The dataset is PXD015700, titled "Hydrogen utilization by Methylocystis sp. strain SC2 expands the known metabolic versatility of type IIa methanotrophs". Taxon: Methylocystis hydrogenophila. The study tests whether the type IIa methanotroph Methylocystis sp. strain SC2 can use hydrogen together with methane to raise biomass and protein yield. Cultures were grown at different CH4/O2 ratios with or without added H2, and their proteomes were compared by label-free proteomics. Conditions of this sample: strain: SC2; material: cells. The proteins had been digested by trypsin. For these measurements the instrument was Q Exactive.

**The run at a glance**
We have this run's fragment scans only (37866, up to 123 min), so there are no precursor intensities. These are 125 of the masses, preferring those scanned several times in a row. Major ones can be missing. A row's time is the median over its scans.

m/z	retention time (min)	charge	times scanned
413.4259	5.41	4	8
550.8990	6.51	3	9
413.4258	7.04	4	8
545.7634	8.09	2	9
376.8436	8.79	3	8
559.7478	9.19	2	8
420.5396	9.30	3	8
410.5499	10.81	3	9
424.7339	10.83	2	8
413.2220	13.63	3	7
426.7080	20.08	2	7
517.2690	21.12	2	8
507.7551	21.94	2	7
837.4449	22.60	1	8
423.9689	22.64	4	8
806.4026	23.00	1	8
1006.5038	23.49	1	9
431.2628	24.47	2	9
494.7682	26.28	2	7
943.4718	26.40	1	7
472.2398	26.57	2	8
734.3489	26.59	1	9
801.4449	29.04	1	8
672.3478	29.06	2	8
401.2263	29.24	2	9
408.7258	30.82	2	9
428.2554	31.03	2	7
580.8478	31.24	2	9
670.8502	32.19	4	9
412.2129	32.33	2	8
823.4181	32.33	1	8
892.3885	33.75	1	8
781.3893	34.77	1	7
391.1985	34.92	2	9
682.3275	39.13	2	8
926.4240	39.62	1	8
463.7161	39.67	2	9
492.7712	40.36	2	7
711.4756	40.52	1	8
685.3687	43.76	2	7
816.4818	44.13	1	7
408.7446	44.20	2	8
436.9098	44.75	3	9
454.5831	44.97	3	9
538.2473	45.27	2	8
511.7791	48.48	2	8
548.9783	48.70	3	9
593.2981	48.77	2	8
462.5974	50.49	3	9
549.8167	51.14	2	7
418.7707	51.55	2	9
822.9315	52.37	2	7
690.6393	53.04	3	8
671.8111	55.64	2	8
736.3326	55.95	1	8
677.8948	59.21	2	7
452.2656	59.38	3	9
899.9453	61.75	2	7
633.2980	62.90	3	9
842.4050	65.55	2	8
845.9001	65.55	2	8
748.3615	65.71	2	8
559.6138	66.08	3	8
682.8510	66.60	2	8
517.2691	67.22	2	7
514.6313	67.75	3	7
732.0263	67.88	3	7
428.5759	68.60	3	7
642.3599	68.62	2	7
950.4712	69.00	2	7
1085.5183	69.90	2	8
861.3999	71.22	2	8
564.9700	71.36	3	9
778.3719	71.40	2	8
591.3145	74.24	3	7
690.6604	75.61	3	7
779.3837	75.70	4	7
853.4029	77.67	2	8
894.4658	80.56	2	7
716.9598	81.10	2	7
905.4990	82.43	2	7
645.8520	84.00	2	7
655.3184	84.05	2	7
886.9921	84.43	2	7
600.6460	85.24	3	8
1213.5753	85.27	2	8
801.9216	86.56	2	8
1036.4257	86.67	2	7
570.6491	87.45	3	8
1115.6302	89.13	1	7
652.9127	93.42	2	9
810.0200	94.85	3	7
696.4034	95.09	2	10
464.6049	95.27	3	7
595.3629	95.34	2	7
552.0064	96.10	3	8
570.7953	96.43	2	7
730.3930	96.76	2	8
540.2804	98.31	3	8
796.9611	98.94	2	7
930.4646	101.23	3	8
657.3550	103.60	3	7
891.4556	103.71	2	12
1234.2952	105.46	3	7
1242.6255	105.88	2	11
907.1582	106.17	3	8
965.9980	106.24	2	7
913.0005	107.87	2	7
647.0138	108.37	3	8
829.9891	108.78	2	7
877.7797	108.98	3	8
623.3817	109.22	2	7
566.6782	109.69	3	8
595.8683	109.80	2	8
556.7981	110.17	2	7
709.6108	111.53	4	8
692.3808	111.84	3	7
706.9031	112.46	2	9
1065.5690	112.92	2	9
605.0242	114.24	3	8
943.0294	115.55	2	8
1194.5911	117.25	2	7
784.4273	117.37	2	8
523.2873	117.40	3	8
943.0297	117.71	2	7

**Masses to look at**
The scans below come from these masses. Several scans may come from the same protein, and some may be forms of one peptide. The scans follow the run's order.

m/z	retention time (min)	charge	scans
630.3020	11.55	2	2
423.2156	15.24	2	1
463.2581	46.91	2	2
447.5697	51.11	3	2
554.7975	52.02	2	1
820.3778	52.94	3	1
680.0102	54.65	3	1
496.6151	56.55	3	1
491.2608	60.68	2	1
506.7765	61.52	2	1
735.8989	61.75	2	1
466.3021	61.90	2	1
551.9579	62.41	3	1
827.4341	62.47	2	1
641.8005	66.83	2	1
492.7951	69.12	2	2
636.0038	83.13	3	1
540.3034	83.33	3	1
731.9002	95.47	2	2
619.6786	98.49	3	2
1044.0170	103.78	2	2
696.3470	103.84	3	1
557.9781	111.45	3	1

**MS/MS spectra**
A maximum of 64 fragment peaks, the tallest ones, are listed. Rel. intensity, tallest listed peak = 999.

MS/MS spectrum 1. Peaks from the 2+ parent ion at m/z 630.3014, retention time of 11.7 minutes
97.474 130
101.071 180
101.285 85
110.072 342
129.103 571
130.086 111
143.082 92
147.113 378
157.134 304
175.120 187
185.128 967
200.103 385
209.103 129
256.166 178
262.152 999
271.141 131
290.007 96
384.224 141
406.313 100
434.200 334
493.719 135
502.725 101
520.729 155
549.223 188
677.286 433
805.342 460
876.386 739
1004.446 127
Marked peaks: 101.071 -> imm. Q; 143.082 -> int AA; 157.134 -> a2; 175.120 -> y1; 185.128 -> b2; 200.103 -> int AQ; 256.166 -> b3; 262.152 -> y2; 271.141 -> int AAQ; 384.224 -> b4; 434.200 -> y4; 493.719 -> y9-H2O 2+; 502.725 -> y9 2+; 549.223 -> y5; 677.286 -> y6; 805.342 -> y7; 876.386 -> y8; 1004.446 -> y9
ID: LAAQAQQDGDSR
Confidence in the match: very high
Close rivals: none in contention
Protein: Glycosyl transferase family 36 (EHO51_07350, A0A3G8M6X2, Methylocystis rosea)

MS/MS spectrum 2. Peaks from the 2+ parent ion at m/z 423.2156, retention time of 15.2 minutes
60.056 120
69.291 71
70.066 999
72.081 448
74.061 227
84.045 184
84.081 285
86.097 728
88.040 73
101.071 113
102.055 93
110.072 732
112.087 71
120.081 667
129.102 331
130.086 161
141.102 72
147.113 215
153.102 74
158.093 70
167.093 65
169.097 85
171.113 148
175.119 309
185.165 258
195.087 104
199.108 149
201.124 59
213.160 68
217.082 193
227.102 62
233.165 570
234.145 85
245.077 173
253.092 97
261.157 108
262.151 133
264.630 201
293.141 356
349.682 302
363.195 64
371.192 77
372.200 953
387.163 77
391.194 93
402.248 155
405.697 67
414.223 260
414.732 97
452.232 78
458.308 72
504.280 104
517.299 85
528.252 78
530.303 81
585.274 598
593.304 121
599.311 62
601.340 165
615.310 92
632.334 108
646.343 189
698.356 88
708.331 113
Marked peaks: 84.045 -> imm. E-H2O; 86.097 -> imm. L/I; 102.055 -> imm. E; 110.072 -> imm. H; 112.087 -> imm. R-NH3; 120.081 -> imm. F; 158.093 -> y1-NH3; 175.119 -> y1; 233.165 -> a2; 261.157 -> b2; 262.151 -> y2; 264.630 -> y4 2+; 293.141 -> y5 2+; 349.682 -> y6 2+; 391.194 -> y3; 528.252 -> y4; 585.274 -> y5; 698.356 -> y6
ID: FLGHESR
Confidence in the match: very high
Close rivals: none in contention
Protein: Glycosyl transferase family 36 (EHO51_07350, A0A3G8M6X2, Methylocystis rosea)

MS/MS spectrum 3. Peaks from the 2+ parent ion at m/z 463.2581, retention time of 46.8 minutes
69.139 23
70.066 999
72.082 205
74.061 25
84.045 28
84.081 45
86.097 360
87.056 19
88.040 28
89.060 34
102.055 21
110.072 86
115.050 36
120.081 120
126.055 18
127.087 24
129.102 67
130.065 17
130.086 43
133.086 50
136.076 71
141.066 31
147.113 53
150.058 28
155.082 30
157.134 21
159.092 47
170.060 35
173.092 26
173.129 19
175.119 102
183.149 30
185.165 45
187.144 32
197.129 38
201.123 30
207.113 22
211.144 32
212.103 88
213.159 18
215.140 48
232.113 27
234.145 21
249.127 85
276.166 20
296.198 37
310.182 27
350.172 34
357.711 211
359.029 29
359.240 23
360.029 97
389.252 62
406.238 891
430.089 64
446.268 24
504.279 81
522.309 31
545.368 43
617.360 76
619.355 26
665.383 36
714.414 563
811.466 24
Marked peaks: 70.066 -> imm. P; 74.061 -> imm. T; 86.097 -> imm. L/I; 87.056 -> a2; 88.040 -> imm. D; 115.050 -> b2; 127.087 -> int GP-CO; 155.082 -> int GP; 175.119 -> y1; 183.149 -> int PI-CO; 187.144 -> int LT-CO; 197.129 -> int LT-H2O; 211.144 -> int PI; 212.103 -> b3; 215.140 -> int LT; 276.166 -> y2; 357.711 -> y6 2+; 389.252 -> y3; 406.238 -> y7 2+; 504.279 -> y4; 617.360 -> y5; 714.414 -> y6; 811.466 -> y7
ID: GGPPIDLTR
Confidence in the match: very high
Close rivals: none in contention
Protein: Glycosyl transferase family 36 (EHO51_07350, A0A3G8M6X2, Methylocystis rosea)

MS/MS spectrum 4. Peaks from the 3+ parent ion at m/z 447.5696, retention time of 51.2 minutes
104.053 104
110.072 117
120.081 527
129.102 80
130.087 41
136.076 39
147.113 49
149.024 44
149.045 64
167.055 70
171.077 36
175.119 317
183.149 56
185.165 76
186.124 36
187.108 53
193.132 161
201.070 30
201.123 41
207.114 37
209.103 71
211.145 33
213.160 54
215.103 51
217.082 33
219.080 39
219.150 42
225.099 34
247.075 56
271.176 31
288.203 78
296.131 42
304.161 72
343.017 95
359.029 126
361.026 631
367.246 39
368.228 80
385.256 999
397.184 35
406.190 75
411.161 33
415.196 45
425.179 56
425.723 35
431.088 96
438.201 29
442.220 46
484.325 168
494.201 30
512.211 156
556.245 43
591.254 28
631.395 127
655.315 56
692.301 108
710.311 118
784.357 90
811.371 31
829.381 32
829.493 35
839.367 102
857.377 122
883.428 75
Marked peaks: 110.072 -> imm. H; 120.081 -> imm. F; 175.119 -> y1; 183.149 -> int PL-CO; 193.132 -> y3 2+; 209.103 -> int AH; 211.145 -> int PL; 217.082 -> b2; 225.099 -> int HS; 271.176 -> y2-NH3; 288.203 -> y2; 296.131 -> b6-H2O 2+; 367.246 -> y3-H2O; 368.228 -> y3-NH3; 385.256 -> y3; 397.184 -> a4; 411.161 -> int DAHS; 425.179 -> b4; 484.325 -> y4; 494.201 -> b5-H2O; 512.211 -> b5; 591.254 -> b6-H2O; 631.395 -> y5; 692.301 -> b7-H2O; 710.311 -> b7; 829.381 -> a8; 829.493 -> y7; 839.367 -> b8-H2O; 857.377 -> b8
ID: TDAHSPTFVPLR
Confidence in the match: very high
Close rivals: none in contention
Protein: Glycosyl transferase family 36 (EHO51_07350, A0A3G8M6X2, Methylocystis rosea)

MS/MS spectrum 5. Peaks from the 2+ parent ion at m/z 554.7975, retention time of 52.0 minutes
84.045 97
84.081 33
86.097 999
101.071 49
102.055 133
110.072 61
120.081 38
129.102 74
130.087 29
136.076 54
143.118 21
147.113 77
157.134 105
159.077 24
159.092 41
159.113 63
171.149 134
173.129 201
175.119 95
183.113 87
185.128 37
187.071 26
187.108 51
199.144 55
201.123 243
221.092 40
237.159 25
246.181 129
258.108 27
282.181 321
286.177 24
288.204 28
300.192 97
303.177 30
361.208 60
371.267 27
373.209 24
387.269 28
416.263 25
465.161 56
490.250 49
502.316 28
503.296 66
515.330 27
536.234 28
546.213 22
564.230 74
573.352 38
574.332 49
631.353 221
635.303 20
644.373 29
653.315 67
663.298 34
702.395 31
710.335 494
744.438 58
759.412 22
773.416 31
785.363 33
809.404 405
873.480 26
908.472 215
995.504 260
Marked peaks: 84.045 -> imm. E-H2O; 84.081 -> imm. K-NH3; 86.097 -> imm. L/I; 102.055 -> imm. E; 129.102 -> y1-H2O; 130.087 -> y1-NH3; 136.076 -> imm. Y; 147.113 -> y1; 159.113 -> int SV-CO; 171.149 -> int VV-CO; 173.129 -> a2; 183.113 -> b2-H2O; 187.108 -> int SV; 199.144 -> int VV; 201.123 -> b2; 221.092 -> int GY; 246.181 -> y2; 282.181 -> b3-H2O; 286.177 -> int SVV; 300.192 -> b3; 361.208 -> y3; 465.161 -> int GYED; 490.250 -> y4; 635.303 -> y5-H2O; 653.315 -> y5; 710.335 -> y6; 809.404 -> y7; 908.472 -> y8; 995.504 -> y9
ID: ISVVGYEDVK
Confidence in the match: very high
Close rivals: none in contention
Protein: Glycosyl transferase family 36 (EHO51_07350, A0A3G8M6X2, Methylocystis rosea)

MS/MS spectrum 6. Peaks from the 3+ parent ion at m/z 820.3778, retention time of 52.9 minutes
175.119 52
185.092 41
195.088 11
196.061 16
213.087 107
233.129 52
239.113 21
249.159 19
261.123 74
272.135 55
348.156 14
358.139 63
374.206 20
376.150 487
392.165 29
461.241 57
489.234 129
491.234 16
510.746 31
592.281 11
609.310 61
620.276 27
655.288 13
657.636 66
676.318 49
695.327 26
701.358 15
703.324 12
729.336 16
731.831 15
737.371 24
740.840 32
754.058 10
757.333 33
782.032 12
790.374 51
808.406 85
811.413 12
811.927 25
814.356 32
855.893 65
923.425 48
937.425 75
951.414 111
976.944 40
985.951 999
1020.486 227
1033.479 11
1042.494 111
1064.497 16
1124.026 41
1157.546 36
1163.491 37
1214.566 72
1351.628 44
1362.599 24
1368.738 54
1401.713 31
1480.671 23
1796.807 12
Marked peaks: 175.119 -> y1; 185.092 -> a2; 195.088 -> int HG; 213.087 -> b2; 233.129 -> int PY-CO; 261.123 -> int PY; 348.156 -> a3; 358.139 -> b3-H2O; 374.206 -> int PYL; 376.150 -> b3; 392.165 -> int PYM; 461.241 -> a4; 489.234 -> b4; 491.234 -> int PYMV; 510.746 -> y10 2+; 592.281 -> y5-NH3; 609.310 -> y5; 620.276 -> int PYMVE; 676.318 -> y13 2+; 695.327 -> y19 3+; 731.831 -> y14-H2O 2+; 737.371 -> y7; 740.840 -> y14 2+; 757.333 -> int PYMVEH; 782.032 -> y21 3+; 790.374 -> y15 2+; 808.406 -> y8; 855.893 -> y16 2+; 937.425 -> y17 2+; 976.944 -> y18-H2O 2+; 985.951 -> y18 2+; 1020.486 -> y10; 1033.479 -> y19-H2O 2+; 1042.494 -> y19 2+; 1124.026 -> y20 2+; 1157.546 -> y11; 1214.566 -> y12; 1351.628 -> y13; 1480.671 -> y14
ID: DPYLPYMVEHGHPDAGAPAHER
Confidence in the match: very high
Close rivals: none in contention
Protein: Glycosyl transferase family 36 (EHO51_07350, A0A3G8M6X2, Methylocystis rosea)

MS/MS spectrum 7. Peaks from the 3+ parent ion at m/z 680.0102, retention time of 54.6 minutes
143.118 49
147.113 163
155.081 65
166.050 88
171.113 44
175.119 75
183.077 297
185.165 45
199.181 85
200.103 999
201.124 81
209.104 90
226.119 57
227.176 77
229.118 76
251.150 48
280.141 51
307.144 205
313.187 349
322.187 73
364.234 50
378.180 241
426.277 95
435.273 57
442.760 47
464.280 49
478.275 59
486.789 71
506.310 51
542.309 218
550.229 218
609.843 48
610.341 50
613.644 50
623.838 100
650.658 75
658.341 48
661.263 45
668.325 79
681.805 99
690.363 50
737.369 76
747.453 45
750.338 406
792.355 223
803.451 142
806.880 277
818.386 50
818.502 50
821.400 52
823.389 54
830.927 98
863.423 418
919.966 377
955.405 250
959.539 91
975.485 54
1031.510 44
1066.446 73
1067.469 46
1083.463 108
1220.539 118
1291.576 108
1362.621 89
Marked peaks: 147.113 -> y1; 183.077 -> b2-NH3; 199.181 -> int IL-CO; 200.103 -> b2; 209.104 -> int HA; 227.176 -> int IL; 251.150 -> int LH; 280.141 -> int HAA; 307.144 -> y2; 313.187 -> b3; 322.187 -> int LHA; 364.234 -> int LLH; 378.180 -> y3; 435.273 -> int LLHA; 478.275 -> b9 2+; 542.309 -> b10 2+; 550.229 -> y5; 613.644 -> y16 3+; 623.838 -> b11 2+; 661.263 -> y6-H2O; 681.805 -> y12 2+; 747.453 -> b7; 750.338 -> y13 2+; 792.355 -> y7; 806.880 -> y14 2+; 830.927 -> b15 2+; 863.423 -> y15 2+; 919.966 -> y16 2+; 975.485 -> y17-NH3 2+; 1066.446 -> y9-NH3; 1220.539 -> y10; 1291.576 -> y11; 1362.621 -> y12
ID: AQILLHAAHQYIEGDAC(+57.02)K
Confidence in the match: very high
Close rivals: none in contention
Protein: Glycosyl transferase family 36 (EHO51_07350, A0A3G8M6X2, Methylocystis rosea)

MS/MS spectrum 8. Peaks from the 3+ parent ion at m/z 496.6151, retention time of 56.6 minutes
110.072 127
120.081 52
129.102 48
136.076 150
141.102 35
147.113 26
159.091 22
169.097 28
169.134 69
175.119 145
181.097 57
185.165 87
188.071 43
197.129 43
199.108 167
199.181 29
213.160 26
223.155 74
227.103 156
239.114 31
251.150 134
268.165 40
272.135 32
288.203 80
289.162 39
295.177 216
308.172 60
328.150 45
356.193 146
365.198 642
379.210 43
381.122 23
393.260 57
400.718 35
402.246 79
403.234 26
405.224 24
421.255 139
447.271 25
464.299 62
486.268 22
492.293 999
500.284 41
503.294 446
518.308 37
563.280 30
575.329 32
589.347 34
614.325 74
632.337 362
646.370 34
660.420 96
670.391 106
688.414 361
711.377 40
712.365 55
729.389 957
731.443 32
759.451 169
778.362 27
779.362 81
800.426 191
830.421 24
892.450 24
Marked peaks: 110.072 -> imm. H; 141.102 -> int AP-CO; 169.097 -> int AP; 169.134 -> int PV-CO; 175.119 -> y1; 197.129 -> int PV; 199.108 -> int PE-CO; 223.155 -> a2; 227.103 -> int PE; 251.150 -> b2; 268.165 -> int APV; 272.135 -> y2-NH3; 289.162 -> y2; 295.177 -> b6 2+; 308.172 -> b3; 328.150 -> int PET; 356.193 -> y6-H2O 2+; 365.198 -> y6 2+; 393.260 -> a4; 400.718 -> y7 2+; 402.246 -> y3; 421.255 -> b4; 464.299 -> a5; 486.268 -> y4-NH3; 492.293 -> b5; 503.294 -> y4; 589.347 -> b6; 614.325 -> y5-H2O; 632.337 -> y5; 660.420 -> a7; 688.414 -> b7; 711.377 -> y6-H2O; 712.365 -> y6-NH3; 729.389 -> y6; 759.451 -> b8; 800.426 -> y7
ID: HLGIAPVAPETLNR
Confidence in the match: very high
Close rivals: none in contention
Protein: Glycosyl transferase family 36 (EHO51_07350, A0A3G8M6X2, Methylocystis rosea)

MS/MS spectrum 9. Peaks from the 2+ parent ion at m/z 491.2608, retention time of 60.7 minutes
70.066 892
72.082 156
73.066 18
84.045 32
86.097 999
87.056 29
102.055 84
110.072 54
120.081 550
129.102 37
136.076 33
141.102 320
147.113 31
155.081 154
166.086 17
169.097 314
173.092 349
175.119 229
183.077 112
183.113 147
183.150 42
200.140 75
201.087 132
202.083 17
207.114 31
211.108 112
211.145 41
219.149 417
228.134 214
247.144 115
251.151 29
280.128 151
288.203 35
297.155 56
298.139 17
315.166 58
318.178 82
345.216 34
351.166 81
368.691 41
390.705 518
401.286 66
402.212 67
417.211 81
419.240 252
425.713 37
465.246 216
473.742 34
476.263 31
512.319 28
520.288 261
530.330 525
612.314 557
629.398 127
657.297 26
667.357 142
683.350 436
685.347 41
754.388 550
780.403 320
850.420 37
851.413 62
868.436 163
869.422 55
Marked peaks: 70.066 -> imm. P; 86.097 -> imm. L/I; 87.056 -> imm. N; 120.081 -> imm. F; 175.119 -> y1; 200.140 -> a2; 202.083 -> int NS; 211.108 -> b2-NH3; 228.134 -> b2; 297.155 -> b3-H2O; 298.139 -> b3-NH3; 315.166 -> b3; 368.691 -> y6-H2O 2+; 402.212 -> y3-NH3; 419.240 -> y3; 425.713 -> y7-H2O 2+; 520.288 -> y4; 667.357 -> y5; 754.388 -> y6; 850.420 -> y7-H2O; 851.413 -> y7-NH3; 868.436 -> y7
ID: LNSFTPFR
Confidence in the match: very high
Close rivals: none in contention
Protein: Glycosyl transferase family 36 (EHO51_07350, A0A3G8M6X2, Methylocystis rosea)

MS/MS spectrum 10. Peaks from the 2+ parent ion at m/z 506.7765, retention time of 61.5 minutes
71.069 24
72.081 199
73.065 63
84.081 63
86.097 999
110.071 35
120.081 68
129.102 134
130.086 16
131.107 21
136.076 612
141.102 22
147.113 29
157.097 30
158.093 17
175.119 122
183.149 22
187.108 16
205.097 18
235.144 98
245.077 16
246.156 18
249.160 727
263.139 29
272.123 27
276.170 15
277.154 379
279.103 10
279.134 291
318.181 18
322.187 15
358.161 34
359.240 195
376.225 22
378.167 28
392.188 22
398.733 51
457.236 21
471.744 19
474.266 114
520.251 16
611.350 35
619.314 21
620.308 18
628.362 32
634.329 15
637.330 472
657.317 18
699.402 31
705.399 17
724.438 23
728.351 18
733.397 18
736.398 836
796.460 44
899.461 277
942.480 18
Marked peaks: 72.081 -> imm. V; 86.097 -> imm. L/I; 136.076 -> imm. Y; 158.093 -> y1-NH3; 175.119 -> y1; 235.144 -> int YV-CO; 246.156 -> y2; 249.160 -> a2; 263.139 -> int YV; 277.154 -> b2; 359.240 -> y3; 376.225 -> b3; 378.167 -> int VYD; 457.236 -> y4-NH3; 474.266 -> y4; 619.314 -> y5-H2O; 620.308 -> y5-NH3; 637.330 -> y5; 736.398 -> y6; 899.461 -> y7
ID: IYVYDLAR
Confidence in the match: very high
Close rivals: none in contention
Protein: Glycosyl transferase family 36 (EHO51_07350, A0A3G8M6X2, Methylocystis rosea)

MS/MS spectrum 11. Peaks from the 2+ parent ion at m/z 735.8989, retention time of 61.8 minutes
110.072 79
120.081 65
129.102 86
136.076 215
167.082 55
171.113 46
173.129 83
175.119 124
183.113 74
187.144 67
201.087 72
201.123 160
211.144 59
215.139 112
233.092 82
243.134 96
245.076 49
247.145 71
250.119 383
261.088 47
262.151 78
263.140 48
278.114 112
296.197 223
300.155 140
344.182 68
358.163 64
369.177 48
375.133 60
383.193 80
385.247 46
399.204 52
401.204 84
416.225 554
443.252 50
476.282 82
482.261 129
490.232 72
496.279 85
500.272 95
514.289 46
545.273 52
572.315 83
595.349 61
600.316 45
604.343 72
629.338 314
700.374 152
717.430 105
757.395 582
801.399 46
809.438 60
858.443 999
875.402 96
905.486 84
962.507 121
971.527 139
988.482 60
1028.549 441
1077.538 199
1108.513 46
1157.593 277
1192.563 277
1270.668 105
Marked peaks: 171.113 -> int GI; 173.129 -> a2; 175.119 -> y1; 183.113 -> b2-H2O; 187.144 -> int TI-CO; 201.123 -> b2; 215.139 -> int TI; 243.134 -> int IE; 262.151 -> y2; 296.197 -> b3-H2O; 300.155 -> int IEG; 344.182 -> int TIE; 401.204 -> int TIEG; 416.225 -> y4; 443.252 -> b4; 482.261 -> b5-H2O; 500.272 -> b5; 572.315 -> y6; 595.349 -> b6-H2O; 629.338 -> y7; 700.374 -> y8; 757.395 -> y9; 858.443 -> y10; 971.527 -> y11; 1028.549 -> y12; 1157.593 -> y13; 1270.668 -> y14
ID: VTIEGITGAGGVPGSR
Confidence in the match: very high
Close rivals: none in contention
Protein: Glycosyl transferase family 36 (EHO51_07350, A0A3G8M6X2, Methylocystis rosea)

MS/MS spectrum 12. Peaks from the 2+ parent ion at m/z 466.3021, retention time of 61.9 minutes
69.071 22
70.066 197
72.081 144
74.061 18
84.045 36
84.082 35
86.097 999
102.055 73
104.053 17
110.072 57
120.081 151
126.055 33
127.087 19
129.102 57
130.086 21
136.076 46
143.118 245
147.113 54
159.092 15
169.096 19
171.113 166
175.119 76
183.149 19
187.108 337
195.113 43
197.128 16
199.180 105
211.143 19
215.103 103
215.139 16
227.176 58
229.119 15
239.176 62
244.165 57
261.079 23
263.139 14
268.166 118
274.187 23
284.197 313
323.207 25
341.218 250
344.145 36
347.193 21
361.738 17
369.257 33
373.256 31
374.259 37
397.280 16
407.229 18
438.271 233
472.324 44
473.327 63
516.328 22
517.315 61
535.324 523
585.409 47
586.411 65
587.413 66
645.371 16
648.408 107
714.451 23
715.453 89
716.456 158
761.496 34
Marked peaks: 70.066 -> imm. P; 84.082 -> imm. K-NH3; 86.097 -> imm. L/I; 129.102 -> y1-H2O; 130.086 -> y1-NH3; 143.118 -> a2; 147.113 -> y1; 171.113 -> b2; 183.149 -> int LP-CO; 195.113 -> int PP; 199.180 -> int LI-CO; 211.143 -> int LP; 227.176 -> int LI; 244.165 -> y2; 268.166 -> y5 2+; 284.197 -> b3; 323.207 -> y3-H2O; 341.218 -> y3; 397.280 -> b4; 438.271 -> y4; 535.324 -> y5; 648.408 -> y6; 761.496 -> y7
ID: GLILPPPPK
Confidence in the match: very high
Close rivals: none in contention
Protein: Glycosyl transferase family 36 (EHO51_07350, A0A3G8M6X2, Methylocystis rosea)
Probably mixed in: DVELVVVR (2+), giving 175.119 -> y1; 215.103 -> b2; 274.187 -> y2; 344.145 -> b3; 373.256 -> y3; 472.324 -> y4; 585.409 -> y5; 714.451 -> y6

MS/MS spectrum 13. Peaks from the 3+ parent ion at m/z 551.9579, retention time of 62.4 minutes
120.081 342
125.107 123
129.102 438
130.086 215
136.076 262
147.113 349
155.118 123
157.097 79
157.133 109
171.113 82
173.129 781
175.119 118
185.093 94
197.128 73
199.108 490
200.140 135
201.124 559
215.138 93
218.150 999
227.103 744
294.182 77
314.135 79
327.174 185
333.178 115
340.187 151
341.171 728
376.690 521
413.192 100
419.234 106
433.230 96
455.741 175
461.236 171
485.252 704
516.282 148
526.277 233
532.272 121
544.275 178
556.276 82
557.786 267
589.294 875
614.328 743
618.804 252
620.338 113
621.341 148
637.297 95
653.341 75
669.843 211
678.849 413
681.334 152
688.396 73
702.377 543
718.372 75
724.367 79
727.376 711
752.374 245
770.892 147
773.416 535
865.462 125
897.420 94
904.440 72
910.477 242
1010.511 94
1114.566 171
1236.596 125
Marked peaks: 120.081 -> imm. F; 129.102 -> y1-H2O; 130.086 -> y1-NH3; 147.113 -> y1; 157.097 -> int SP-CO; 171.113 -> int IG; 173.129 -> a2; 185.093 -> int SP; 199.108 -> int PE-CO; 200.140 -> y2-H2O; 201.124 -> b2; 218.150 -> y2; 227.103 -> int PE; 314.135 -> int SPE; 333.178 -> y3; 340.187 -> int PEI; 413.192 -> int GFHA; 455.741 -> y10 2+; 461.236 -> y5; 485.252 -> y15 3+; 532.272 -> y6; 544.275 -> int PEIGF; 557.786 -> y12 2+; 589.294 -> y7; 614.328 -> y13 2+; 669.843 -> y14-H2O 2+; 678.849 -> y14 2+; 681.334 -> int PEIGFH; 702.377 -> y8; 718.372 -> y15-H2O 2+; 727.376 -> y15 2+; 770.892 -> y16 2+; 773.416 -> y9; 910.477 -> y10; 1114.566 -> y12
ID: LSPEIGFHAIGAGADAK
Confidence in the match: very high
Close rivals: none in contention
Protein: Glycosyl transferase family 36 (EHO51_07350, A0A3G8M6X2, Methylocystis rosea)

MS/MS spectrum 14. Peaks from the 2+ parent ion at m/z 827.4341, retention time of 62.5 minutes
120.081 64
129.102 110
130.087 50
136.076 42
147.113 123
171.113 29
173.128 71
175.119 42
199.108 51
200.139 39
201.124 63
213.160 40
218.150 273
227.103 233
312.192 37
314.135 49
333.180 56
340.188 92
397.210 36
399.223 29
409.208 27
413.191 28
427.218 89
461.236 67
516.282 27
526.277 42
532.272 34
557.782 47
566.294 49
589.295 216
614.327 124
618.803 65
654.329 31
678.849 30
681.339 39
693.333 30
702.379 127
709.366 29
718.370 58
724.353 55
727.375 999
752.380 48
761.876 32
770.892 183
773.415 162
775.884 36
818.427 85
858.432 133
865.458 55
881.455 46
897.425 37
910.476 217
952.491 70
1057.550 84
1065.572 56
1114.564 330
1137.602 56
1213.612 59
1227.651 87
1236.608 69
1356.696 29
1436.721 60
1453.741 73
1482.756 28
The same neutral mass as scan 13, at another charge and at about the same time. Recurring here: scan 13's y9, y10, y12, y12 2+, y13 2+, y14 2+, y15 2+ and y16 2+.
Marked peaks: 120.081 -> imm. F; 129.102 -> y1-H2O; 130.087 -> y1-NH3; 147.113 -> y1; 171.113 -> int IG; 173.128 -> a2; 199.108 -> int PE-CO; 200.139 -> y2-H2O; 201.124 -> b2; 218.150 -> y2; 227.103 -> int PE; 314.135 -> int SPE; 333.180 -> y3; 340.188 -> int PEI; 397.210 -> int PEIG; 399.223 -> a4; 409.208 -> b4-H2O; 413.191 -> int GFHA; 427.218 -> b4; 461.236 -> y5; 532.272 -> y6; 557.782 -> y12 2+; 589.295 -> y7; 614.327 -> y13 2+; 678.849 -> y14 2+; 681.339 -> int PEIGFH; 702.379 -> y8; 718.370 -> y15-H2O 2+; 727.375 -> y15 2+; 770.892 -> y16 2+; 773.415 -> y9; 818.427 -> precursor-H2O 2+; 881.455 -> b8; 910.476 -> y10; 952.491 -> b9; 1057.550 -> y11; 1065.572 -> b10; 1114.564 -> y12; 1227.651 -> y13; 1356.696 -> y14; 1436.721 -> b15; 1453.741 -> y15
ID: LSPEIGFHAIGAGADAK
Confidence in the match: very high
Close rivals: none in contention
Protein: Glycosyl transferase family 36 (EHO51_07350, A0A3G8M6X2, Methylocystis rosea)

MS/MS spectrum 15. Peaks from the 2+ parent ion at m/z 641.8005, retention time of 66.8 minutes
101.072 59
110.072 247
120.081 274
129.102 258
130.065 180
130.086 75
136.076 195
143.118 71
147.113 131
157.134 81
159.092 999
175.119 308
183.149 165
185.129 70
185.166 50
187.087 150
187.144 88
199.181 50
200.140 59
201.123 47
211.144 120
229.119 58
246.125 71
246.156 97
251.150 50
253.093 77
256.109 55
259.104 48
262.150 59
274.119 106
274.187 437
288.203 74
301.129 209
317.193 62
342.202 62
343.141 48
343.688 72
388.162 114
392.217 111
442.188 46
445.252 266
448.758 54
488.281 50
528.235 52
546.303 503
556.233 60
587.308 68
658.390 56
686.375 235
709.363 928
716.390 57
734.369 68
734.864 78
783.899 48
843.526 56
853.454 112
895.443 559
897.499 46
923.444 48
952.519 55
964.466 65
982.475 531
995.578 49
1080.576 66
Marked peaks: 136.076 -> imm. Y; 159.092 -> imm. W; 175.119 -> y1; 246.125 -> int WS-CO; 246.156 -> y2; 256.109 -> int WS-H2O; 274.119 -> int WS; 301.129 -> b3; 317.193 -> y3; 388.162 -> b4; 445.252 -> y5; 546.303 -> y6; 556.233 -> b5-H2O; 709.363 -> y7; 895.443 -> y8; 964.466 -> y9-H2O; 982.475 -> y9
ID: GGWSWYTGAAAR
Confidence in the match: very high
Close rivals: none in contention
Protein: Glycosyl transferase family 36 (EHO51_07350, A0A3G8M6X2, Methylocystis rosea)

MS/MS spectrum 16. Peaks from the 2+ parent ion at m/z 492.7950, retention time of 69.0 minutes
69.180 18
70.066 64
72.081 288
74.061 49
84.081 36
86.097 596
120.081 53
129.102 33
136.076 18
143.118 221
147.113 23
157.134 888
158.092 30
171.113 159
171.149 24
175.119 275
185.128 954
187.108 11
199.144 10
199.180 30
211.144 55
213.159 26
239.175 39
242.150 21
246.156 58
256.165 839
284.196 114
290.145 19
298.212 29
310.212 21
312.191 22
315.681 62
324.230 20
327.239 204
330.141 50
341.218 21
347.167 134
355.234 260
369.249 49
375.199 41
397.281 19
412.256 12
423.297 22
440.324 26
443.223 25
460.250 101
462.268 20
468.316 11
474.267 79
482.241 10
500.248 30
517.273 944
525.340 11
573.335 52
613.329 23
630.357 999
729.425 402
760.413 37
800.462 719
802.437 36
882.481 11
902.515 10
Marked peaks: 72.081 -> imm. V; 86.097 -> imm. L/I; 143.118 -> int AV-CO; 157.134 -> a2; 158.092 -> y1-NH3; 171.113 -> int AV; 175.119 -> y1; 185.128 -> b2; 213.159 -> int VL; 256.165 -> b3; 284.196 -> int LAV; 290.145 -> y2; 315.681 -> y6 2+; 327.239 -> a4; 330.141 -> y3-NH3; 341.218 -> int AVLG; 347.167 -> y3; 355.234 -> b4; 397.281 -> int LAVL; 440.324 -> a5; 443.223 -> y4-NH3; 460.250 -> y4; 468.316 -> b5; 500.248 -> y5-NH3; 517.273 -> y5; 525.340 -> b6; 613.329 -> y6-NH3; 630.357 -> y6; 729.425 -> y7; 800.462 -> y8
ID: ALAVLGLGDR
Confidence in the match: very high
Close rivals: none in contention
Protein: a variant or close relative of Glycosyl transferase family 36 (EHO51_07350, A0A3G8M6X2, Methylocystis rosea)

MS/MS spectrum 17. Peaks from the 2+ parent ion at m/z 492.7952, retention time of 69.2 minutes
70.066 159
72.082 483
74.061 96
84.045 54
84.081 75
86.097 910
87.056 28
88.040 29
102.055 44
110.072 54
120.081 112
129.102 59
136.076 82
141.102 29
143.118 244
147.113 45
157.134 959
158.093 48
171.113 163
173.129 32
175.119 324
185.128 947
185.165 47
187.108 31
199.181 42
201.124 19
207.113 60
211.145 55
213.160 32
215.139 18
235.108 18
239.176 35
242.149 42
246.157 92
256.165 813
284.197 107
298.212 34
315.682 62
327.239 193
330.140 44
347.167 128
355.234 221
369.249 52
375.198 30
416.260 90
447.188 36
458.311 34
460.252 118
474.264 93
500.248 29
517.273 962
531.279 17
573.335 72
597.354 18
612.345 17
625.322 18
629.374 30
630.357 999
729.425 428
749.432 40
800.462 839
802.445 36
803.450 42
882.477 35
Same precursor as scan 16 and at about the same time. Recurring here: scan 16's y1, y3, y4, y5, y6, y6 2+, y7 and y8.
Marked peaks: 72.082 -> imm. V; 86.097 -> imm. L/I; 88.040 -> imm. D; 143.118 -> int AV-CO; 157.134 -> a2; 158.093 -> y1-NH3; 171.113 -> int AV; 175.119 -> y1; 185.128 -> b2; 185.165 -> int VL-CO; 213.160 -> int VL; 256.165 -> b3; 284.197 -> int LAV; 315.682 -> y6 2+; 327.239 -> a4; 330.140 -> y3-NH3; 347.167 -> y3; 355.234 -> b4; 460.252 -> y4; 500.248 -> y5-NH3; 517.273 -> y5; 612.345 -> y6-H2O; 630.357 -> y6; 729.425 -> y7; 800.462 -> y8
ID: ALAVLGLGDR
Confidence in the match: very high
Close rivals: none in contention
Protein: a variant or close relative of Glycosyl transferase family 36 (EHO51_07350, A0A3G8M6X2, Methylocystis rosea)

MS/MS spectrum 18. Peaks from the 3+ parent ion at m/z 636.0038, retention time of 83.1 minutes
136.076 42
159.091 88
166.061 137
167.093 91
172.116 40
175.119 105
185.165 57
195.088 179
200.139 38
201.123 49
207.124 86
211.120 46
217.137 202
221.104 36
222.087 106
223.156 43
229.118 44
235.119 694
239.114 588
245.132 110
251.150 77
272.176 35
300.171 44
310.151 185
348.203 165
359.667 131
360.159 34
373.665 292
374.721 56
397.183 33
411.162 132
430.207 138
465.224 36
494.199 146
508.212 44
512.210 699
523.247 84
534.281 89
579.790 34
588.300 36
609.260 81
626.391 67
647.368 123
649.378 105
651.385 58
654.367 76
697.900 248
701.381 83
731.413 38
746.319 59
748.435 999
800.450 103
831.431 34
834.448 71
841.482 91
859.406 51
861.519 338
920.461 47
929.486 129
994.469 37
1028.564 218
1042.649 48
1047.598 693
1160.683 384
Marked peaks: 136.076 -> imm. Y; 159.091 -> imm. W; 201.123 -> int VT; 207.124 -> int PH-CO; 211.120 -> a2; 221.104 -> b2-H2O; 223.156 -> int HL-CO; 235.119 -> int PH; 239.114 -> b2; 251.150 -> int HL; 272.176 -> int LW-CO; 300.171 -> int LW; 310.151 -> b3; 348.203 -> int PHL; 373.665 -> b7 2+; 374.721 -> y6 2+; 397.183 -> b4; 411.162 -> int HASD; 430.207 -> b8 2+; 494.199 -> b5-H2O; 512.210 -> b5; 523.247 -> b9 2+; 534.281 -> int PHLW; 579.790 -> b10 2+; 609.260 -> b6; 647.368 -> int PHLWL; 649.378 -> y10 2+; 651.385 -> y5; 697.900 -> y11 2+; 731.413 -> y6-NH3; 746.319 -> b7; 748.435 -> y6; 834.448 -> y14 2+; 859.406 -> b8; 861.519 -> y7; 1047.598 -> y8; 1160.683 -> y9
ID: THASDPHLWLPYVTVR(+14.02)
Confidence in the match: very low
Close rivals: none in contention
Protein: Glycosyl transferase family 36 (EHO51_07350, A0A3G8M6X2, Methylocystis rosea), if the peptide is right

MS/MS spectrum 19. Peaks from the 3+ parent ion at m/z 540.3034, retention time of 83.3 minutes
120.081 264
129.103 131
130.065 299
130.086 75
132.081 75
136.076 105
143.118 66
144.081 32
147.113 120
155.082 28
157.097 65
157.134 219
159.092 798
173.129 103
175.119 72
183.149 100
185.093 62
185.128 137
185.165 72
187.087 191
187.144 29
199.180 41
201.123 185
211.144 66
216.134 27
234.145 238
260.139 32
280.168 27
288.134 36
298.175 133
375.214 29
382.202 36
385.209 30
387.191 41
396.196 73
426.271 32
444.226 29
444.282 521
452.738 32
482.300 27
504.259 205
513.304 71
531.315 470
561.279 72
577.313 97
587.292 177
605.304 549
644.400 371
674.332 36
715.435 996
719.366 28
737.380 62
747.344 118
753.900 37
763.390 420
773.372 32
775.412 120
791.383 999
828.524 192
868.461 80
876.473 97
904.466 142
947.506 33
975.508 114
Marked peaks: 120.081 -> imm. F; 129.103 -> y1-H2O; 130.086 -> y1-NH3; 147.113 -> y1; 157.097 -> int SP-CO; 157.134 -> int IA-CO; 159.092 -> imm. W; 173.129 -> int IS-CO; 183.149 -> int PI-CO; 185.093 -> int SP; 185.128 -> int IA; 201.123 -> int IS; 211.144 -> int PI; 216.134 -> y2-H2O; 234.145 -> y2; 260.139 -> int TW-CO; 280.168 -> int ISP-H2O; 288.134 -> int TW; 298.175 -> int ISP; 375.214 -> b3; 385.209 -> int SPIS; 387.191 -> b6-H2O 2+; 396.196 -> b6 2+; 426.271 -> y4-H2O; 444.226 -> b7-NH3 2+; 444.282 -> y4; 452.738 -> b7 2+; 504.259 -> b4; 513.304 -> y5-H2O; 531.315 -> y5; 577.313 -> a5; 587.292 -> b5-H2O; 605.304 -> b5; 644.400 -> y6; 715.435 -> y7; 763.390 -> a6; 773.372 -> b6-H2O; 791.383 -> b6; 828.524 -> y8; 876.473 -> a7; 904.466 -> b7; 947.506 -> a8; 975.508 -> b8
ID: RAFETWIAISPISK
Confidence in the match: very high
Close rivals: none in contention
Protein: a variant or close relative of Glycosyl transferase family 36 (EHO51_07350, A0A3G8M6X2, Methylocystis rosea)

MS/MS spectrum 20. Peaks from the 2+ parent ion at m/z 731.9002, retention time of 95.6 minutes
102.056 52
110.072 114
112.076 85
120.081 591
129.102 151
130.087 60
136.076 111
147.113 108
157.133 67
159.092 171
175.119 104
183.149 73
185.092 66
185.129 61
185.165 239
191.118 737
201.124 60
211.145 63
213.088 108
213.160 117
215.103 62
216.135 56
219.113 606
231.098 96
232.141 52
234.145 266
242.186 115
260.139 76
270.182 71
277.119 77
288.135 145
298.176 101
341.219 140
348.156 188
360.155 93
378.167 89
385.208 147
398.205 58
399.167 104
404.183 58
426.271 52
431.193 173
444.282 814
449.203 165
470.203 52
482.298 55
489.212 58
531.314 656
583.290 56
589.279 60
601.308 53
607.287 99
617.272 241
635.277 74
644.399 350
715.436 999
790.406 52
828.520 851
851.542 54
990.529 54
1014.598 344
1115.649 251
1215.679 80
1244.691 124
Relative to scan 19, the neutral mass is about 156.10 Da lighter. Shared peaks include scan 19's y1, y2, y4, y5, y6, y7 and y8. Moved by the same mass: that scan's b3 to 219.113 (b2 here), b4 to 348.156 (b3 here), b5 to 449.203 (b4 here), b6 to 635.277 (b5 here).
Marked peaks: 102.056 -> imm. E; 120.081 -> imm. F; 129.102 -> y1-H2O; 130.087 -> y1-NH3; 147.113 -> y1; 157.133 -> int IA-CO; 159.092 -> imm. W; 183.149 -> int PI-CO; 185.092 -> int SP; 185.129 -> int IA; 191.118 -> a2; 201.124 -> int IS; 211.145 -> int PI; 213.088 -> int ET-H2O; 216.135 -> y2-H2O; 219.113 -> b2; 231.098 -> int ET; 234.145 -> y2; 260.139 -> int TW-CO; 277.119 -> int FE; 288.135 -> int TW; 298.176 -> int ISP; 348.156 -> b3; 360.155 -> int FET-H2O; 378.167 -> int FET; 385.208 -> int SPIS; 426.271 -> y4-H2O; 431.193 -> b4-H2O; 444.282 -> y4; 449.203 -> b4; 531.314 -> y5; 607.287 -> a5; 617.272 -> b5-H2O; 635.277 -> b5; 644.399 -> y6; 715.436 -> y7; 828.520 -> y8; 1014.598 -> y9; 1115.649 -> y10; 1244.691 -> y11
ID: AFETWIAISPISK
Confidence in the match: low
Close rivals: AFETWIAISPLSK, very low
The I/L forms fit the peaks equally well.
Protein: Glycosyl transferase family 36 (EHO51_07350, A0A3G8M6X2, Methylocystis rosea)

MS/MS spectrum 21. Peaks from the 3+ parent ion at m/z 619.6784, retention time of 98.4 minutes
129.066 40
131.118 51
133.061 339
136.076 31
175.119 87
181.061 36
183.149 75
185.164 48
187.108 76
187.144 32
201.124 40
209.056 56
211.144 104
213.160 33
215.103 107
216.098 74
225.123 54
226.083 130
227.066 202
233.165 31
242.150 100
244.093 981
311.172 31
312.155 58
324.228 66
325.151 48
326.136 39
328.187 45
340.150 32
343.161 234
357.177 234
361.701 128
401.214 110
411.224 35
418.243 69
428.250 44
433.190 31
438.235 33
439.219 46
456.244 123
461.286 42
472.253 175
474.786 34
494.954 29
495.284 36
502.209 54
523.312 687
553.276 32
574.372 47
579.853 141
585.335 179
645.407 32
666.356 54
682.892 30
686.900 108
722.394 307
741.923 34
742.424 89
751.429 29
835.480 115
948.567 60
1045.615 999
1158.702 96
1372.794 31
Marked peaks: 175.119 -> y1; 183.149 -> int IP-CO; 185.164 -> int VI-CO; 187.108 -> int DV-CO; 211.144 -> int IP; 213.160 -> int VI; 215.103 -> int DV; 216.098 -> a2; 226.083 -> b2-H2O; 227.066 -> b2-NH3; 242.150 -> int QL; 244.093 -> b2; 324.228 -> int IPL; 328.187 -> int DVI; 340.150 -> b3-NH3; 343.161 -> int QDV; 357.177 -> b3; 361.701 -> y6 2+; 401.214 -> y3; 411.224 -> int LAPE; 418.243 -> y7 2+; 456.244 -> int LQDV; 461.286 -> int PLIH; 472.253 -> y4; 474.786 -> y8 2+; 523.312 -> y9 2+; 574.372 -> int PLIHL; 579.853 -> y10 2+; 585.335 -> y5; 645.407 -> int PLIHLA; 686.900 -> y12 2+; 722.394 -> y6; 741.923 -> y13-H2O 2+; 742.424 -> y13-NH3 2+; 835.480 -> y7; 948.567 -> y8; 1045.615 -> y9; 1158.702 -> y10; 1372.794 -> y12
ID: DQLQDVIPLIHLAPER
Confidence in the match: very high
Close rivals: none in contention
Protein: Glycosyl transferase family 36 (EHO51_07350, A0A3G8M6X2, Methylocystis rosea)

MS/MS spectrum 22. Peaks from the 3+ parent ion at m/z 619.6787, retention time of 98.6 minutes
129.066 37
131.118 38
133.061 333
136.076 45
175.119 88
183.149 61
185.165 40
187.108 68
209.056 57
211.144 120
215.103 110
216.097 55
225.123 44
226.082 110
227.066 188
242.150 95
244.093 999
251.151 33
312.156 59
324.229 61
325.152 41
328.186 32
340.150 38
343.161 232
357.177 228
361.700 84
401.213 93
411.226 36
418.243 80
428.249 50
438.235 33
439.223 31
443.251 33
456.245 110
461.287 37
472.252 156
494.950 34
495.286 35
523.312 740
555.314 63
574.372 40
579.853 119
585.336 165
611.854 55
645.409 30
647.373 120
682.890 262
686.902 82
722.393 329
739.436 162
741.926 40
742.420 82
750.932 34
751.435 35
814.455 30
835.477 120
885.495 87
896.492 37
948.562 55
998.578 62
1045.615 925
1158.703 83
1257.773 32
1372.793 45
Same precursor as scan 21 and at about the same time. Recurring here: that scan's y7 2+, y8, y9, y9 2+, y10, y10 2+, y12 and y12 2+.
Marked peaks: 175.119 -> y1; 183.149 -> int IP-CO; 187.108 -> int DV-CO; 211.144 -> int IP; 215.103 -> int DV; 216.097 -> a2; 226.082 -> b2-H2O; 227.066 -> b2-NH3; 242.150 -> int QL; 244.093 -> b2; 251.151 -> int IH; 324.229 -> int IPL; 328.186 -> int DVI; 340.150 -> b3-NH3; 343.161 -> int QDV; 357.177 -> b3; 361.700 -> y6 2+; 401.213 -> y3; 411.226 -> int LAPE; 418.243 -> y7 2+; 456.245 -> int LQDV; 461.287 -> int PLIH; 472.252 -> y4; 523.312 -> y9 2+; 574.372 -> int PLIHL; 579.853 -> y10 2+; 585.336 -> y5; 645.409 -> int PLIHLA; 686.902 -> y12 2+; 722.393 -> y6; 741.926 -> y13-H2O 2+; 742.420 -> y13-NH3 2+; 750.932 -> y13 2+; 751.435 -> y13 2+ 13C; 835.477 -> y7; 948.562 -> y8; 1045.615 -> y9; 1158.703 -> y10; 1257.773 -> y11; 1372.793 -> y12
ID: DQLQDVIPLIHLAPER
Confidence in the match: very high
Close rivals: none in contention
Protein: Glycosyl transferase family 36 (EHO51_07350, A0A3G8M6X2, Methylocystis rosea)

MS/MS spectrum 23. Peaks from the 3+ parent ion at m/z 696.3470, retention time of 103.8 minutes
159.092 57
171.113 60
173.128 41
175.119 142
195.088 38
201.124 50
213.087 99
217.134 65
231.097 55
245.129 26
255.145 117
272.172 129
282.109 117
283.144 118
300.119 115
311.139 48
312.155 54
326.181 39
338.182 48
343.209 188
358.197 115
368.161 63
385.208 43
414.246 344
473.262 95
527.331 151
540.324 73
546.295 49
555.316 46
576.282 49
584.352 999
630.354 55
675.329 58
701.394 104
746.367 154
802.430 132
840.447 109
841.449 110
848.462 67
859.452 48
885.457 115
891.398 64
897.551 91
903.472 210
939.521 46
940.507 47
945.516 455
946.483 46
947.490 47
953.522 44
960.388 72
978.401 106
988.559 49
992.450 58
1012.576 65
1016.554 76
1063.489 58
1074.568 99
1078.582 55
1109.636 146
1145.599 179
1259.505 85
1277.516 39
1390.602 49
Marked peaks: 171.113 -> int LG; 173.128 -> int SL-CO; 175.119 -> y1; 201.124 -> int SL; 213.087 -> int PD; 255.145 -> y2-NH3; 272.172 -> y2; 282.109 -> int PDS-H2O; 283.144 -> a2; 300.119 -> int PDS; 311.139 -> b2; 326.181 -> y3-NH3; 343.209 -> y3; 368.161 -> b3; 414.246 -> y4; 527.331 -> y5; 555.316 -> y11 2+; 584.352 -> y6; 897.551 -> y9; 960.388 -> b9-H2O; 978.401 -> b9; 1012.576 -> y10; 1109.636 -> y11; 1259.505 -> b12-H2O; 1277.516 -> b12; 1390.602 -> b13
ID: FYGMGSTYAPDSLLGLAAPR
Confidence in the match: very high
Close rivals: none in contention
Protein: Glycosyl transferase family 36 (EHO51_07350, A0A3G8M6X2, Methylocystis rosea)

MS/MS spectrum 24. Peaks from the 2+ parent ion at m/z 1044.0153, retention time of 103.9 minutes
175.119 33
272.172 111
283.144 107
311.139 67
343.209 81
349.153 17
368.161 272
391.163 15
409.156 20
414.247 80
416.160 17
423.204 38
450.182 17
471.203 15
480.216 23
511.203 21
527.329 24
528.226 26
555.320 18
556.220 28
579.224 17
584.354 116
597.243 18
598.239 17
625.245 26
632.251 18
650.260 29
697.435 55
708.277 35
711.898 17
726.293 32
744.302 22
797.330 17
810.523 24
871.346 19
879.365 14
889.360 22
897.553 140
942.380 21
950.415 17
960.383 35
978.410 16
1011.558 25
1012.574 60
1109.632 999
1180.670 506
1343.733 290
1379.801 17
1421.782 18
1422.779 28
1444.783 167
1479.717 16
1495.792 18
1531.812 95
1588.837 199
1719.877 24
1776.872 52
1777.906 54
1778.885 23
Same neutral mass as scan 23, in a different charge state and at about the same time. Shared peaks include that scan's y3, y4, y5, y6, y9, y10, y11 and y11 2+.
Marked peaks: 175.119 -> y1; 272.172 -> y2; 283.144 -> a2; 311.139 -> b2; 343.209 -> y3; 368.161 -> b3; 409.156 -> int YGMG; 414.247 -> y4; 527.329 -> y5; 528.226 -> a5; 555.320 -> y11 2+; 556.220 -> b5; 584.354 -> y6; 625.245 -> b6-H2O; 697.435 -> y7; 726.293 -> b7-H2O; 744.302 -> b7; 810.523 -> y8; 889.360 -> b8-H2O; 897.553 -> y9; 978.410 -> b9; 1012.574 -> y10; 1109.632 -> y11; 1180.670 -> y12; 1343.733 -> y13; 1444.783 -> y14; 1531.812 -> y15; 1588.837 -> y16; 1719.877 -> y17
ID: FYGMGSTYAPDSLLGLAAPR
Confidence in the match: very high
Close rivals: none in contention
Protein: Glycosyl transferase family 36 (EHO51_07350, A0A3G8M6X2, Methylocystis rosea)

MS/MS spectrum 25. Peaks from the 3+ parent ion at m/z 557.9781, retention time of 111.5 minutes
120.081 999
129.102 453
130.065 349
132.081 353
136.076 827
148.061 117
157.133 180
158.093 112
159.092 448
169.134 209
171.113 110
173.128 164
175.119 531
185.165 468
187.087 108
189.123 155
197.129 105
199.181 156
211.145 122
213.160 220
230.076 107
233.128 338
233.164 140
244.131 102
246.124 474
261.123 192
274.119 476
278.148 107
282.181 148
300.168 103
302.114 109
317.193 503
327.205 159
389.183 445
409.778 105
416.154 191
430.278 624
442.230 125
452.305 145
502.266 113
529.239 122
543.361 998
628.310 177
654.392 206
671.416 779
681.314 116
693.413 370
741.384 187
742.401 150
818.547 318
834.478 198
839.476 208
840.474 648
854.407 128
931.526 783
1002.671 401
Marked peaks: 136.076 -> imm. Y; 158.093 -> y1-NH3; 159.092 -> imm. W; 175.119 -> y1; 185.165 -> a2; 211.145 -> int LP; 213.160 -> b2; 230.076 -> int ND; 233.128 -> int PY-CO; 261.123 -> int PY; 274.119 -> int DW-CO; 300.168 -> y3-NH3; 302.114 -> int DW; 317.193 -> y3; 327.205 -> b3; 389.183 -> int PYQ; 416.154 -> int NDW; 430.278 -> y4; 442.230 -> b4; 502.266 -> int LPYQ; 529.239 -> int NDWL; 543.361 -> y5; 628.310 -> b5; 654.392 -> y6-NH3; 671.416 -> y6; 741.384 -> b6; 834.478 -> y7; 931.526 -> y8
ID: LVNDWLPYQLLAAR
Confidence in the match: very high
Close rivals: none in contention
Protein: Glycosyl transferase family 36 (EHO51_07350, A0A3G8M6X2, Methylocystis rosea)

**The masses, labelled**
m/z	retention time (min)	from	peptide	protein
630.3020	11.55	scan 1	LAAQAQQDGDSR	Glycosyl transferase family 36 (A0A3G8M6X2)
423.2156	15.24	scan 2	FLGHESR	Glycosyl transferase family 36 (A0A3G8M6X2)
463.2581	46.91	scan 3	GGPPIDLTR	Glycosyl transferase family 36 (A0A3G8M6X2)
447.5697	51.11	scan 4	TDAHSPTFVPLR	Glycosyl transferase family 36 (A0A3G8M6X2)
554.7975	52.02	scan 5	ISVVGYEDVK	Glycosyl transferase family 36 (A0A3G8M6X2)
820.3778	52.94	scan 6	DPYLPYMVEHGHPDAGAPAHER	Glycosyl transferase family 36 (A0A3G8M6X2)
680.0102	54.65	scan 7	AQILLHAAHQYIEGDAC(+57.02)K	Glycosyl transferase family 36 (A0A3G8M6X2)
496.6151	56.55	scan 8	HLGIAPVAPETLNR	Glycosyl transferase family 36 (A0A3G8M6X2)
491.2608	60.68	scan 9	LNSFTPFR	Glycosyl transferase family 36 (A0A3G8M6X2)
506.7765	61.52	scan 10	IYVYDLAR	Glycosyl transferase family 36 (A0A3G8M6X2)
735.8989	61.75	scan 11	VTIEGITGAGGVPGSR	Glycosyl transferase family 36 (A0A3G8M6X2)
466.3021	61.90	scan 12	GLILPPPPK	Glycosyl transferase family 36 (A0A3G8M6X2)
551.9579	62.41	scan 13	LSPEIGFHAIGAGADAK	Glycosyl transferase family 36 (A0A3G8M6X2)
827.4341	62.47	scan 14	LSPEIGFHAIGAGADAK	Glycosyl transferase family 36 (A0A3G8M6X2)
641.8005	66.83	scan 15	GGWSWYTGAAAR	Glycosyl transferase family 36 (A0A3G8M6X2)
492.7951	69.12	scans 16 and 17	ALAVLGLGDR	a variant or close relative of Glycosyl transferase family 36 (A0A3G8M6X2)
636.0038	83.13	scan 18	THASDPHLWLPYVTVR(+14.02) (only a guess)	Glycosyl transferase family 36 (A0A3G8M6X2), if the peptide is right
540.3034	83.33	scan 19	RAFETWIAISPISK	a variant or close relative of Glycosyl transferase family 36 (A0A3G8M6X2)
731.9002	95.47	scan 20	AFETWIAISPISK (I or L uncertain)	Glycosyl transferase family 36 (A0A3G8M6X2)
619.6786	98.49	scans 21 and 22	DQLQDVIPLIHLAPER	Glycosyl transferase family 36 (A0A3G8M6X2)
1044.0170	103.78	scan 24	FYGMGSTYAPDSLLGLAAPR	Glycosyl transferase family 36 (A0A3G8M6X2)
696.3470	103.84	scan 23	FYGMGSTYAPDSLLGLAAPR	Glycosyl transferase family 36 (A0A3G8M6X2)
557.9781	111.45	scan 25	LVNDWLPYQLLAAR	Glycosyl transferase family 36 (A0A3G8M6X2)

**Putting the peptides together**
- Scans 1, 2, 3, 4, 5, 6, 7, 8, 9, 10, 11, 12, 13, 14, 15, 16, 17, 19, 20, 21, 22, 23, 24 and 25: 20 peptides of Glycosyl transferase family 36 (EHO51_07350, A0A3G8M6X2, Methylocystis rosea) or of its close relatives. Scan 18 may belong here too.